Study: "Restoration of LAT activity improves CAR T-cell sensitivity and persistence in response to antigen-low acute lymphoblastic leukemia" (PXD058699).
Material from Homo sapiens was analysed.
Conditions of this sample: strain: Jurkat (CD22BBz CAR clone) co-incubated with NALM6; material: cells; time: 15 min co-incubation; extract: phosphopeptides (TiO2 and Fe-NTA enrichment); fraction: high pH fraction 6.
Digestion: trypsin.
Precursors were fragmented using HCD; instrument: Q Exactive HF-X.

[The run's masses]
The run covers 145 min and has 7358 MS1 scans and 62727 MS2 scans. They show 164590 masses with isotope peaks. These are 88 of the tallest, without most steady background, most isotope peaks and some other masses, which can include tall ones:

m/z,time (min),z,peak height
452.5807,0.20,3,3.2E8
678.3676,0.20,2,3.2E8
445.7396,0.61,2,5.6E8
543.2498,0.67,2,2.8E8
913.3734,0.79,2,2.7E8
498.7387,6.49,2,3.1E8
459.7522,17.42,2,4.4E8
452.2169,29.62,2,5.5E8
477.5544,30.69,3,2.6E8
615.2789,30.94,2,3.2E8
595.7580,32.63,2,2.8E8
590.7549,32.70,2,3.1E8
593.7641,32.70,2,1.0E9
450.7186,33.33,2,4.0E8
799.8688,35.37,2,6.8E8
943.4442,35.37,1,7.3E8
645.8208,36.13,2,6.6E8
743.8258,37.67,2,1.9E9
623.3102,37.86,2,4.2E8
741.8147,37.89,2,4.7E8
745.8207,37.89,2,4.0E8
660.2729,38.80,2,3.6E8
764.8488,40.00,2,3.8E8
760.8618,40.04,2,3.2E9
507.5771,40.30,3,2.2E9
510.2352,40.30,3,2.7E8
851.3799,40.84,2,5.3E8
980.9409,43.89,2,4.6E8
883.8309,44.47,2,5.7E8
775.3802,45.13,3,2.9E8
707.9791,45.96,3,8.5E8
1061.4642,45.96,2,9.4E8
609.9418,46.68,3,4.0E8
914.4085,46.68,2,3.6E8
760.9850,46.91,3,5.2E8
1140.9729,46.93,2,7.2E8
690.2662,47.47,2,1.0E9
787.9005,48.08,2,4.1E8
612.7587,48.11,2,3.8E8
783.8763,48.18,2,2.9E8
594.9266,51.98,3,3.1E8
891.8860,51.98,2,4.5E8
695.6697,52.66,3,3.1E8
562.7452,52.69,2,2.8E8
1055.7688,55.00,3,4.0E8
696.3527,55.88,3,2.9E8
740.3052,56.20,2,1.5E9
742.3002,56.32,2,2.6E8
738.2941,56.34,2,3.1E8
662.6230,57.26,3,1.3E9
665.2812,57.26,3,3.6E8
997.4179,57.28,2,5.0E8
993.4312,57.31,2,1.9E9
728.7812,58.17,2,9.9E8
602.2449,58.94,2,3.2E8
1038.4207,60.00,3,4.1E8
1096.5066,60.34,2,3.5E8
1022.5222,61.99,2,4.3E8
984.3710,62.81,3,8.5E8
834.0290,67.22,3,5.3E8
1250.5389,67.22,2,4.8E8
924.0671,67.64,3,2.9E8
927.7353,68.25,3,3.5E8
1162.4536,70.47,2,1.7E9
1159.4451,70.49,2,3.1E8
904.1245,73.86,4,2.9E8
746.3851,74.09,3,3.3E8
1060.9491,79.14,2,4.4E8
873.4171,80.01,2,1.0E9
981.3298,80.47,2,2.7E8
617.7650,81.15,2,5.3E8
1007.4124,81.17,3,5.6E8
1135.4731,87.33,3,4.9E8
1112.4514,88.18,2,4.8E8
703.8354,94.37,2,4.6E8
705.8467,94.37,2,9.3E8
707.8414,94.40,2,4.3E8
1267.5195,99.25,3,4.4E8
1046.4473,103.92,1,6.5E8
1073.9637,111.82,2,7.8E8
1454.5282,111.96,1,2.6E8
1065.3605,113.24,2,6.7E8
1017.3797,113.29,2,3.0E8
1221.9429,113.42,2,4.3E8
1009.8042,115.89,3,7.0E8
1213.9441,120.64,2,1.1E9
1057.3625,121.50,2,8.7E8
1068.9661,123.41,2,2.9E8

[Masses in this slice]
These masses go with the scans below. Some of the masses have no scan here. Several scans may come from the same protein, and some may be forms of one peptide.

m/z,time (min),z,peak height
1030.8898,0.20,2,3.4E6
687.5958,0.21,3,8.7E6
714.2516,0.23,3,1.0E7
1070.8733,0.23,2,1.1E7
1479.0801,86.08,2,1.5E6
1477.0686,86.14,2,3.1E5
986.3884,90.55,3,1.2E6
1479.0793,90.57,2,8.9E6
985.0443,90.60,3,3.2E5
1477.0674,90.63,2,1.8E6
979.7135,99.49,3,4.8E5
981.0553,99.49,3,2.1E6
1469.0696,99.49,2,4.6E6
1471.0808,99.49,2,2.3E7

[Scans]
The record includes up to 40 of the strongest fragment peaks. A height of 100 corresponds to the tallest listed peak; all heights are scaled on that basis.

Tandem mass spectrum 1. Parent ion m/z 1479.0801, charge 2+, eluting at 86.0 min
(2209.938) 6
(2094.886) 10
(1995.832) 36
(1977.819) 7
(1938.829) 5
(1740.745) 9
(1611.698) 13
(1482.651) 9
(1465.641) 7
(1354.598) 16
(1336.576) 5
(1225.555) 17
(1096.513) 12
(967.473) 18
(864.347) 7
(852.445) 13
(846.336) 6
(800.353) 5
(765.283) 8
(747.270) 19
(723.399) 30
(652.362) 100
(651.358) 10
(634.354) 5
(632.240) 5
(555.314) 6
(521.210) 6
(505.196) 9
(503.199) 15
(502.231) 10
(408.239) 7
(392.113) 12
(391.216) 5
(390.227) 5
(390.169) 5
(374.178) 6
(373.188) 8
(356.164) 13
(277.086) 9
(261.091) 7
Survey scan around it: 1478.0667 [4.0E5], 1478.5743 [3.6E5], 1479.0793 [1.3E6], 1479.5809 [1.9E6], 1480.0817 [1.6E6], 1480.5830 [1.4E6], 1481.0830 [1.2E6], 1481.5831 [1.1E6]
Marked peaks: y3 (408.24), y4 (555.31), y5 (652.36), y6 (723.40), y7 (852.45), y8 (967.47), y9 (1096.51), y10 (1225.56), y11 (1354.60), y12 (1482.65), y13 (1611.70), y14 (1740.75), b2 (261.09), b3 (374.18), b4 (521.21), b6 (765.28), b7 (864.35), y3-H2O (390.23), y3-NH3 (391.22), y5-H2O (634.35), y11-H2O (1336.58), y12-NH3 (1465.64), y17-H3PO4 (1995.83), y18-H3PO4 (2094.89), y19-H3PO4 (2209.94), b3-H2O (356.16), b4-H2O (503.20), b5-H2O (632.24), b6-H2O (747.27), b7-CH4SO (800.35), b7-H2O (846.34), int. M[Oxidation]E (277.09), int. PFQ (373.19), int. LM[Oxidation]E (390.17), int. M[Oxidation]ED (392.11), int. PFQE (502.23), int. LM[Oxidation]ED (505.20)
Peptide: EMLM[Oxidation]EDVGS[Phospho]EEEQEEEDEAPFQEK[Label:2H(4)] 0.70; alternatively EM[Oxidation]LMEDVGS[Phospho]EEEQEEEDEAPFQEK[Label:2H(4)] 0.25
The peaks do not settle the modification site.

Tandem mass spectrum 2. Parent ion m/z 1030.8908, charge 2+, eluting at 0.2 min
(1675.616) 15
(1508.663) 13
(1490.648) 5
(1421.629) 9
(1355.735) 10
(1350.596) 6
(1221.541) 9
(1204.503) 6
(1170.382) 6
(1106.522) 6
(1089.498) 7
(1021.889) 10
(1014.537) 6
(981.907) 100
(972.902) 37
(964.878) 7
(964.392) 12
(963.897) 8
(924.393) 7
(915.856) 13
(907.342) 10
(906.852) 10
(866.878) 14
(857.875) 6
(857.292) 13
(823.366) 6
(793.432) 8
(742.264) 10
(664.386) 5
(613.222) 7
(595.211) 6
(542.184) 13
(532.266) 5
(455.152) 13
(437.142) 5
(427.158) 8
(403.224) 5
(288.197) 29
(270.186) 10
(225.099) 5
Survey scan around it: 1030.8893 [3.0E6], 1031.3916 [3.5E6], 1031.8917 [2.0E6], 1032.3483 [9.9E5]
Marked peaks: y2 (288.20), y3 (403.22), y4 (532.27), y5 (664.39), y6 (793.43), y9 (1204.50), b4 (455.15), b5 (542.18), b6 (613.22), b7 (742.26), b8 (857.29), y2-H2O (270.19), y9-H3PO4 (1106.52), y10-H3PO4 (1221.54), y11-H3PO4 (1350.60), y12-H3PO4 (1421.63), y13-H3PO4 (1508.66), y14-H3PO4^2+ (823.37), y15-H3PO4^2+ (866.88), y16-H3PO4^2+ (924.39), b4-H2O (437.14), b6-H2O (595.21), b11-H3PO4 (1170.38), b15-H3PO4 (1675.62), a4 (427.16), precursor-H3PO4^2+ (981.91), precursor-H2O^2+ (1021.89), int. SH (225.10)
Peptide: DDSHSAEDS[Phospho]EDEK[Label:2H(4)]EDHK[Label:2H(4)] 0.90

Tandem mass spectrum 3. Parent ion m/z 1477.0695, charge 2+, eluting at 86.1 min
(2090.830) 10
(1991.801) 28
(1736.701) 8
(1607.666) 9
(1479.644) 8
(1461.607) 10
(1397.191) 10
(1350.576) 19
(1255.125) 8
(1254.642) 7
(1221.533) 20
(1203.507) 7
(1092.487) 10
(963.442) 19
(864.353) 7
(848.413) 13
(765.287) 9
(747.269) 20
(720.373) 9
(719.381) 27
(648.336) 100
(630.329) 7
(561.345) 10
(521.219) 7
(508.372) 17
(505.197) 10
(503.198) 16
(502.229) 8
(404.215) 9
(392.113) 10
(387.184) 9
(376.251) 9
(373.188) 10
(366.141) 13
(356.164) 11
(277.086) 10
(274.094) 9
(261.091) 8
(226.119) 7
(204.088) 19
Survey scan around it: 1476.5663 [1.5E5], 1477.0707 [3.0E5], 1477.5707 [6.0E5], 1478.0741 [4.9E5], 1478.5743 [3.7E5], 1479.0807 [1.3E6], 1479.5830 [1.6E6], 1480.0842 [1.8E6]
Marked peaks: y3 (404.22), y5 (648.34), y6 (719.38), y7 (848.41), y8 (963.44), y9 (1092.49), y10 (1221.53), y11 (1350.58), y13 (1607.67), y14 (1736.70), b2 (261.09), b4 (521.22), b6 (765.29), b7 (864.35), y3-NH3 (387.18), y5-H2O (630.33), y10-H2O (1203.51), y12-NH3 (1461.61), y17-H3PO4 (1991.80), b3-H2O (356.16), b4-H2O (503.20), b6-H2O (747.27), int. M[Oxidation]E (277.09), int. PFQ (373.19), int. M[Oxidation]ED (392.11), int. PFQE (502.23), int. LM[Oxidation]ED (505.20)
Peptide: EMLM[Oxidation]EDVGS[Phospho]EEEQEEEDEAPFQEK 0.85; alternatively EM[Oxidation]LMEDVGS[Phospho]EEEQEEEDEAPFQEK 0.10
The peaks do not settle the modification site.

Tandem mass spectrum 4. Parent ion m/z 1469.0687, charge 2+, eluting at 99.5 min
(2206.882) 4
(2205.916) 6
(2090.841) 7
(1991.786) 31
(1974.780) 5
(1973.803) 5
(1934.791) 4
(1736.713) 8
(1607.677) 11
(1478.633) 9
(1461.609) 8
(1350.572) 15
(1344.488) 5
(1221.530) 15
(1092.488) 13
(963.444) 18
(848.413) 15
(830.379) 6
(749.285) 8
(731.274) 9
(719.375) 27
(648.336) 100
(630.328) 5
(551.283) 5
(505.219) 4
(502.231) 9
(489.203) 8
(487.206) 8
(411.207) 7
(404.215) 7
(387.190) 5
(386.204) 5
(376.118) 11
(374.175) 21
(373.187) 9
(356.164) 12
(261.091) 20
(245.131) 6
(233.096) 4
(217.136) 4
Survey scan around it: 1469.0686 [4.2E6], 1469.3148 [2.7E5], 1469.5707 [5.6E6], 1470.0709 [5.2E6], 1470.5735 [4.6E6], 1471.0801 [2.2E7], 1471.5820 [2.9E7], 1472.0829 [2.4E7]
Against scan 3, the neutral mass is about 16.00 Da lighter. Recurring here: that scan's y6, y7, y8, y9, y10, y11, y13 and y14. Moved by the same mass: scan 3's b4 to 505.22, b6 to 749.29.
Marked peaks: y3 (404.22), y4 (551.28), y5 (648.34), y6 (719.38), y7 (848.41), y8 (963.44), y9 (1092.49), y10 (1221.53), y11 (1350.57), y12 (1478.63), y13 (1607.68), y14 (1736.71), b2 (261.09), b3 (374.18), b4 (505.22), b6 (749.29), y3-H2O (386.20), y3-NH3 (387.19), y5-H2O (630.33), y12-NH3 (1461.61), y16-H3PO4 (1934.79), y17-H3PO4 (1991.79), y19-H3PO4 (2205.92), b3-H2O (356.16), b4-H2O (487.21), b6-H2O (731.27), a2 (233.10), int. ML-CO (217.14), int. ML (245.13), int. PFQ (373.19), int. MED (376.12), int. LMED (489.20), int. PFQE (502.23)
Peptide: EMLMEDVGS[Phospho]EEEQEEEDEAPFQEK 0.99

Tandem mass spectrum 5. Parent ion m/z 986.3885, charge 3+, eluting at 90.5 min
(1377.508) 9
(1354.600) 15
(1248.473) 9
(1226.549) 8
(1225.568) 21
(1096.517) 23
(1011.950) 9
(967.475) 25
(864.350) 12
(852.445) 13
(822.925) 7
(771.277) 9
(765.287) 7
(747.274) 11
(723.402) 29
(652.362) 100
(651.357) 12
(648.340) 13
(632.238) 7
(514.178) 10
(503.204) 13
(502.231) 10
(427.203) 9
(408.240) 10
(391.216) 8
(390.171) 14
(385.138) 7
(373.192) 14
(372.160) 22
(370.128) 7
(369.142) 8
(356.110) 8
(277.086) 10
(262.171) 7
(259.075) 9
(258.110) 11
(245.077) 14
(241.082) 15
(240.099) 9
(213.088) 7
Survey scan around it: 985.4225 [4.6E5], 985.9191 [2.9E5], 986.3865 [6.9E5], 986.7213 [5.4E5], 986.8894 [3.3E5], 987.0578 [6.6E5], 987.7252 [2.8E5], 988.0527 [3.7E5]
Against scan 3, this peptide measures about 4.02 Da heavier. Recurring here: that scan's b6 and b7. Moved by the same mass: scan 3's y3 to 408.24, y5 to 652.36, y6 to 723.40, y7 to 852.45, y8 to 967.48.
Marked peaks: y3 (408.24), y5 (652.36), y6 (723.40), y7 (852.45), y8 (967.48), y9 (1096.52), y10 (1225.57), y11 (1354.60), b2 (277.09), b3 (390.17), b6 (765.29), b7 (864.35), y2-H2O (262.17), y3-NH3 (391.22), b2-CH4SO (213.09), b2-H2O (259.08), b3-H2O (372.16), b4-H2O (503.20), b5-H2O (632.24), b6-H2O (747.27), b11-H3PO4 (1248.47), b12-H3PO4 (1377.51), int. EQ-H2O (240.10), int. ED (245.08), int. EQ (258.11), int. PFQE (502.23)
Peptide: EM[Oxidation]LMEDVGS[Phospho]EEEQEEEDEAPFQEK[Label:2H(4)] 0.99

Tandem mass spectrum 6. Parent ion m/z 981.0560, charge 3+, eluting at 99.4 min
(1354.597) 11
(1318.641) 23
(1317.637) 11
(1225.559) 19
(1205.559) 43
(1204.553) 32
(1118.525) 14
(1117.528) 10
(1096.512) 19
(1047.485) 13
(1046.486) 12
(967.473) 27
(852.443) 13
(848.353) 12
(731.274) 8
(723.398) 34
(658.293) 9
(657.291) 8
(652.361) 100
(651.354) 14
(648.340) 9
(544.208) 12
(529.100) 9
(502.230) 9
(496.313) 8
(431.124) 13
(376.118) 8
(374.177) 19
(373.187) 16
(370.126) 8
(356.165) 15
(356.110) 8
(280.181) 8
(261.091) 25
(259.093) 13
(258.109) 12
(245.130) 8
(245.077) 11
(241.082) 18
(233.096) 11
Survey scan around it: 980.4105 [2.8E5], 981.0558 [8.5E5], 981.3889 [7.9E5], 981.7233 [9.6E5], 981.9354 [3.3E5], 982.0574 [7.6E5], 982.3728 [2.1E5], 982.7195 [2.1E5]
Compared with scan 4, the neutral mass is about 4.02 Da heavier. Shared peaks include that scan's b2 and b3. Shifted by that mass: that scan's y5 to 652.36, y6 to 723.40, y7 to 852.44, y8 to 967.47, y9 to 1096.51.
Marked peaks: y2 (280.18), y5 (652.36), y6 (723.40), y7 (852.44), y8 (967.47), y9 (1096.51), y10 (1225.56), y11 (1354.60), b2 (261.09), b3 (374.18), b7 (848.35), b3-H2O (356.17), b6-H2O (731.27), a2 (233.10), int. EE-H2O (241.08), int. ED (245.08), int. ML (245.13), int. EQ (258.11), int. EE (259.09), int. PFQ (373.19), int. MED (376.12), int. PFQE (502.23)
Peptide: EMLMEDVGS[Phospho]EEEQEEEDEAPFQEK[Label:2H(4)] 0.90

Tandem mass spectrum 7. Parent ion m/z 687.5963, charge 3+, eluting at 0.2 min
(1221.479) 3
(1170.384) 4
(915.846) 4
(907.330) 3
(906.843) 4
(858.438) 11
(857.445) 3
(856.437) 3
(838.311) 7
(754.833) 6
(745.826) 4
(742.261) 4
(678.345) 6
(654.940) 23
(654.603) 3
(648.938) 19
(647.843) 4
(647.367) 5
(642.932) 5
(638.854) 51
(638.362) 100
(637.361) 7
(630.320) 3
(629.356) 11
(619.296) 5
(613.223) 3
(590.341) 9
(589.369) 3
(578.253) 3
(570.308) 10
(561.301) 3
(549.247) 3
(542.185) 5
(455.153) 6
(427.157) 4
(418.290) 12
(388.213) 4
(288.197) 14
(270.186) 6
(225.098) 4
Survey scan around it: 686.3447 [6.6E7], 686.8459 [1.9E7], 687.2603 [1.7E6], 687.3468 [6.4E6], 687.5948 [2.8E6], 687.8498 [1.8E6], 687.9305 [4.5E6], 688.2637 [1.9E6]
Same neutral mass as scan 2, at another charge and at about the same time. Recurring here: scan 2's b4, b5, b6, b7 and y2.
Marked peaks: y2 (288.20), b4 (455.15), b5 (542.19), b6 (613.22), b7 (742.26), y2-H2O (270.19), y5-NH3 (647.37), y6-H2O^2+ (388.21), y13-H3PO4^2+ (754.83), b11-H3PO4 (1170.38), b15-H3PO4^2+ (838.31), b16-H3PO4^2+ (906.84), a4 (427.16), precursor-H3PO4^3+ (654.94)
Peptide: DDSHSAEDS[Phospho]EDEK[Label:2H(4)]EDHK[Label:2H(4)] 0.90

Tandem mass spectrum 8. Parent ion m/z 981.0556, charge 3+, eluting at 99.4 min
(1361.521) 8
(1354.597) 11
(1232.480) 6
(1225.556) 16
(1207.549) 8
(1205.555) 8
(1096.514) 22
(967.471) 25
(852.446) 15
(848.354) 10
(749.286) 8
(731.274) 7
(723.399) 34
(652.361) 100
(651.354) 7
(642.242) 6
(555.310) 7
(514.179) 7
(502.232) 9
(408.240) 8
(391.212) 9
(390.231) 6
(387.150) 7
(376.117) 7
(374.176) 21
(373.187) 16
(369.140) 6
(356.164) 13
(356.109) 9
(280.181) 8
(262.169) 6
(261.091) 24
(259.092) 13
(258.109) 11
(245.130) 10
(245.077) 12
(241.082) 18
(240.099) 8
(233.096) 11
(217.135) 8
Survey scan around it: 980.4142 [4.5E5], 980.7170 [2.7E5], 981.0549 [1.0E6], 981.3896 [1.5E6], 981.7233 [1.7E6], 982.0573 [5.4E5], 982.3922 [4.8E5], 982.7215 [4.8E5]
The same precursor as scan 6 and at about the same time. Shared peaks include that scan's y2, y5, y6, y7, y8, y9, y10 and y11.
Marked peaks: y2 (280.18), y3 (408.24), y4 (555.31), y5 (652.36), y6 (723.40), y7 (852.45), y8 (967.47), y9 (1096.51), y10 (1225.56), y11 (1354.60), b2 (261.09), b3 (374.18), b6 (749.29), b7 (848.35), y2-H2O (262.17), y3-H2O (390.23), y3-NH3 (391.21), y10-H2O (1207.55), b3-H2O (356.16), b6-H2O (731.27), b11-H3PO4 (1232.48), b12-H3PO4 (1361.52), a2 (233.10), int. PF-CO (217.14), int. EQ-H2O (240.10), int. EE-H2O (241.08), int. ED (245.08), int. PF (245.13), int. EQ (258.11), int. EE (259.09), int. EEQ-H2O (369.14), int. PFQ (373.19), int. MED (376.12), int. EEQ (387.15), int. PFQE (502.23)
Peptide: EMLMEDVGS[Phospho]EEEQEEEDEAPFQEK[Label:2H(4)] 0.99

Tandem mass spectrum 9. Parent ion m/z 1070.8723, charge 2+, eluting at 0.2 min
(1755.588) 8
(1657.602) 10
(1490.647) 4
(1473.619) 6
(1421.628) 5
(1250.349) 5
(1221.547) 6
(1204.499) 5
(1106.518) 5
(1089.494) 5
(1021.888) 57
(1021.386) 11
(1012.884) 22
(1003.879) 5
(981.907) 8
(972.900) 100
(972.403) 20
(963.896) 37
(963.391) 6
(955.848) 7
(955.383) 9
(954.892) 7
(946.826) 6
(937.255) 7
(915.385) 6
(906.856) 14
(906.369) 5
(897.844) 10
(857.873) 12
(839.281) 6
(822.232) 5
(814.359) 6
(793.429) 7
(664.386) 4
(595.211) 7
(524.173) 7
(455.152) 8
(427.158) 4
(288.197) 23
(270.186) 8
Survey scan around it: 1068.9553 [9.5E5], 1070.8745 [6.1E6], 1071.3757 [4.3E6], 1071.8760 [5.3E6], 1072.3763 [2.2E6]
Relative to scan 7, this peptide measures about 79.96 Da heavier. Shared peaks include that scan's b4 and y2. Shifted by that mass: that scan's b7 to 822.23.
Marked peaks: y2 (288.20), y5 (664.39), y6 (793.43), y9 (1204.50), y15^2+ (955.85), b4 (455.15), b7 (822.23), b8 (937.26), y2-H2O (270.19), y9-H3PO4 (1106.52), y10-H3PO4 (1221.55), y12-H3PO4 (1421.63), y15-H3PO4^2+ (906.86), b5-H3PO4 (524.17), b6-H3PO4 (595.21), b8-H3PO4 (839.28), b11-H3PO4 (1250.35), b15-H3PO4 (1755.59), b16-H3PO4^2+ (946.83), a4 (427.16), precursor-H3PO4^2+ (1021.89)
Peptide: DDSHS[Phospho]AEDS[Phospho]EDEK[Label:2H(4)]EDHK[Label:2H(4)] 0.85

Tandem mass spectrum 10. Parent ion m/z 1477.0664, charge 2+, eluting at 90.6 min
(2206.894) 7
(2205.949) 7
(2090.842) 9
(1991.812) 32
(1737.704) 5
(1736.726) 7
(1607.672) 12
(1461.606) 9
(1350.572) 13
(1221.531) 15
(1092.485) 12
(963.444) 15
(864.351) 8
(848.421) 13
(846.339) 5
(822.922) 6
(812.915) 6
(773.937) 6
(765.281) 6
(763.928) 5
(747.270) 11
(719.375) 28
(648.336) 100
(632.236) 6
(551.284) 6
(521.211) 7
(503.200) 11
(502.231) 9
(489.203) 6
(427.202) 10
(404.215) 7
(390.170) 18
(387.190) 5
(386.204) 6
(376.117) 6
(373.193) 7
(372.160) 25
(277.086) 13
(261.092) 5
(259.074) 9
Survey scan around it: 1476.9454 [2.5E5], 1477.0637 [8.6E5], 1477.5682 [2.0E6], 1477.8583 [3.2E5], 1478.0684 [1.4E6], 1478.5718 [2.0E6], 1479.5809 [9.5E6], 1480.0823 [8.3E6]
Same precursor as scan 3, but 4 min later. A modification may sit on another residue here, which would move the fragments between the two sites. Recurring here: scan 3's y6, y7, y8, y9, y10, y11, y13 and y14.
Marked peaks: y3 (404.22), y4 (551.28), y5 (648.34), y6 (719.38), y7 (848.42), y8 (963.44), y9 (1092.49), y10 (1221.53), y11 (1350.57), y13 (1607.67), y14 (1736.73), b2 (277.09), b3 (390.17), b4 (521.21), b6 (765.28), b7 (864.35), y3-H2O (386.20), y3-NH3 (387.19), y12-NH3 (1461.61), y17-H3PO4 (1991.81), b2-H2O (259.07), b3-H2O (372.16), b4-H2O (503.20), b6-H2O (747.27), b7-H2O (846.34), int. ME (261.09), int. MED (376.12), int. LMED (489.20), int. PFQE (502.23)
Peptide: EM[Oxidation]LMEDVGS[Phospho]EEEQEEEDEAPFQEK 0.99

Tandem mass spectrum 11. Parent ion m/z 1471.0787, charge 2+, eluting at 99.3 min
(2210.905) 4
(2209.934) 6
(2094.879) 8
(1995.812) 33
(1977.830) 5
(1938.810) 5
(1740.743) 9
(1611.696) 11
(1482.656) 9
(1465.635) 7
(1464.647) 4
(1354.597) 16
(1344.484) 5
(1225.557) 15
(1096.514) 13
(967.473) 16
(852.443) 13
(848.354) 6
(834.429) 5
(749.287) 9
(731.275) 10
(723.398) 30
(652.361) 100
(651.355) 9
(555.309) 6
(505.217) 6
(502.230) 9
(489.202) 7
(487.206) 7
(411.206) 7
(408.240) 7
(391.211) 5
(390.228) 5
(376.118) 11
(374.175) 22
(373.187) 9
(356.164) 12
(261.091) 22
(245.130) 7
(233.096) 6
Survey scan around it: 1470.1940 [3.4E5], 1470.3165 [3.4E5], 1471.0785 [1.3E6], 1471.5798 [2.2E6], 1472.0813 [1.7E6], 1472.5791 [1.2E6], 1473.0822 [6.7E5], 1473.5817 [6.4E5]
The same neutral mass as scan 8, at another charge and at about the same time. Recurring here: scan 8's y4, y5, y6, y7, y8, y9, y10 and y11.
Marked peaks: y3 (408.24), y4 (555.31), y5 (652.36), y6 (723.40), y7 (852.44), y8 (967.47), y9 (1096.51), y10 (1225.56), y11 (1354.60), y12 (1482.66), y13 (1611.70), y14 (1740.74), b2 (261.09), b3 (374.18), b4 (505.22), b6 (749.29), b7 (848.35), y3-H2O (390.23), y3-NH3 (391.21), y7-H2O (834.43), y12-H2O (1464.65), y12-NH3 (1465.64), y16-H3PO4 (1938.81), y17-H3PO4 (1995.81), y18-H3PO4 (2094.88), y19-H3PO4 (2209.93), b3-H2O (356.16), b4-H2O (487.21), b6-H2O (731.28), a2 (233.10), int. ML (245.13), int. PFQ (373.19), int. MED (376.12), int. LMED (489.20), int. PFQE (502.23)
Peptide: EMLMEDVGS[Phospho]EEEQEEEDEAPFQEK[Label:2H(4)] 0.99

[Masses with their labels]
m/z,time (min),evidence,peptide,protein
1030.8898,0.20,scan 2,DDSHSAEDS[Phospho]EDEK[Label:2H(4)]EDHK[Label:2H(4)],NUCKS1
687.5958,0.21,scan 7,DDSHSAEDS[Phospho]EDEK[Label:2H(4)]EDHK[Label:2H(4)],NUCKS1
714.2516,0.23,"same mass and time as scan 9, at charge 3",DDSHS[Phospho]AEDS[Phospho]EDEK[Label:2H(4)]EDHK[Label:2H(4)],NUCKS1
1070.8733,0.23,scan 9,DDSHS[Phospho]AEDS[Phospho]EDEK[Label:2H(4)]EDHK[Label:2H(4)],NUCKS1
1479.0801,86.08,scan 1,EMLM[Oxidation]EDVGS[Phospho]EEEQEEEDEAPFQEK[Label:2H(4)] (site uncertain),NUCKS1
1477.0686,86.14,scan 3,EMLM[Oxidation]EDVGS[Phospho]EEEQEEEDEAPFQEK (site uncertain),NUCKS1
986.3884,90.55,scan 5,EM[Oxidation]LMEDVGS[Phospho]EEEQEEEDEAPFQEK[Label:2H(4)],NUCKS1
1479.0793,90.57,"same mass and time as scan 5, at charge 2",EM[Oxidation]LMEDVGS[Phospho]EEEQEEEDEAPFQEK[Label:2H(4)],NUCKS1
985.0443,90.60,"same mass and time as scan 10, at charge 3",EM[Oxidation]LMEDVGS[Phospho]EEEQEEEDEAPFQEK,NUCKS1
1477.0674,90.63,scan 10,EM[Oxidation]LMEDVGS[Phospho]EEEQEEEDEAPFQEK,NUCKS1
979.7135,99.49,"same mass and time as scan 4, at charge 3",EMLMEDVGS[Phospho]EEEQEEEDEAPFQEK,NUCKS1
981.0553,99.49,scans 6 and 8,EMLMEDVGS[Phospho]EEEQEEEDEAPFQEK[Label:2H(4)],NUCKS1
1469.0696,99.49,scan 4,EMLMEDVGS[Phospho]EEEQEEEDEAPFQEK,NUCKS1
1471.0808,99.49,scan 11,EMLMEDVGS[Phospho]EEEQEEEDEAPFQEK[Label:2H(4)],NUCKS1

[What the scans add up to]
- Scans 1, 2, 3, 4, 5, 6, 7, 8, 9, 10 and 11: 2 peptides of Nuclear ubiquitous casein and cyclin-dependent kinase substrate 1 (NUCKS1, Q9H1E3). These scans cover residues 71-87 and 105-128 of its 243 residues.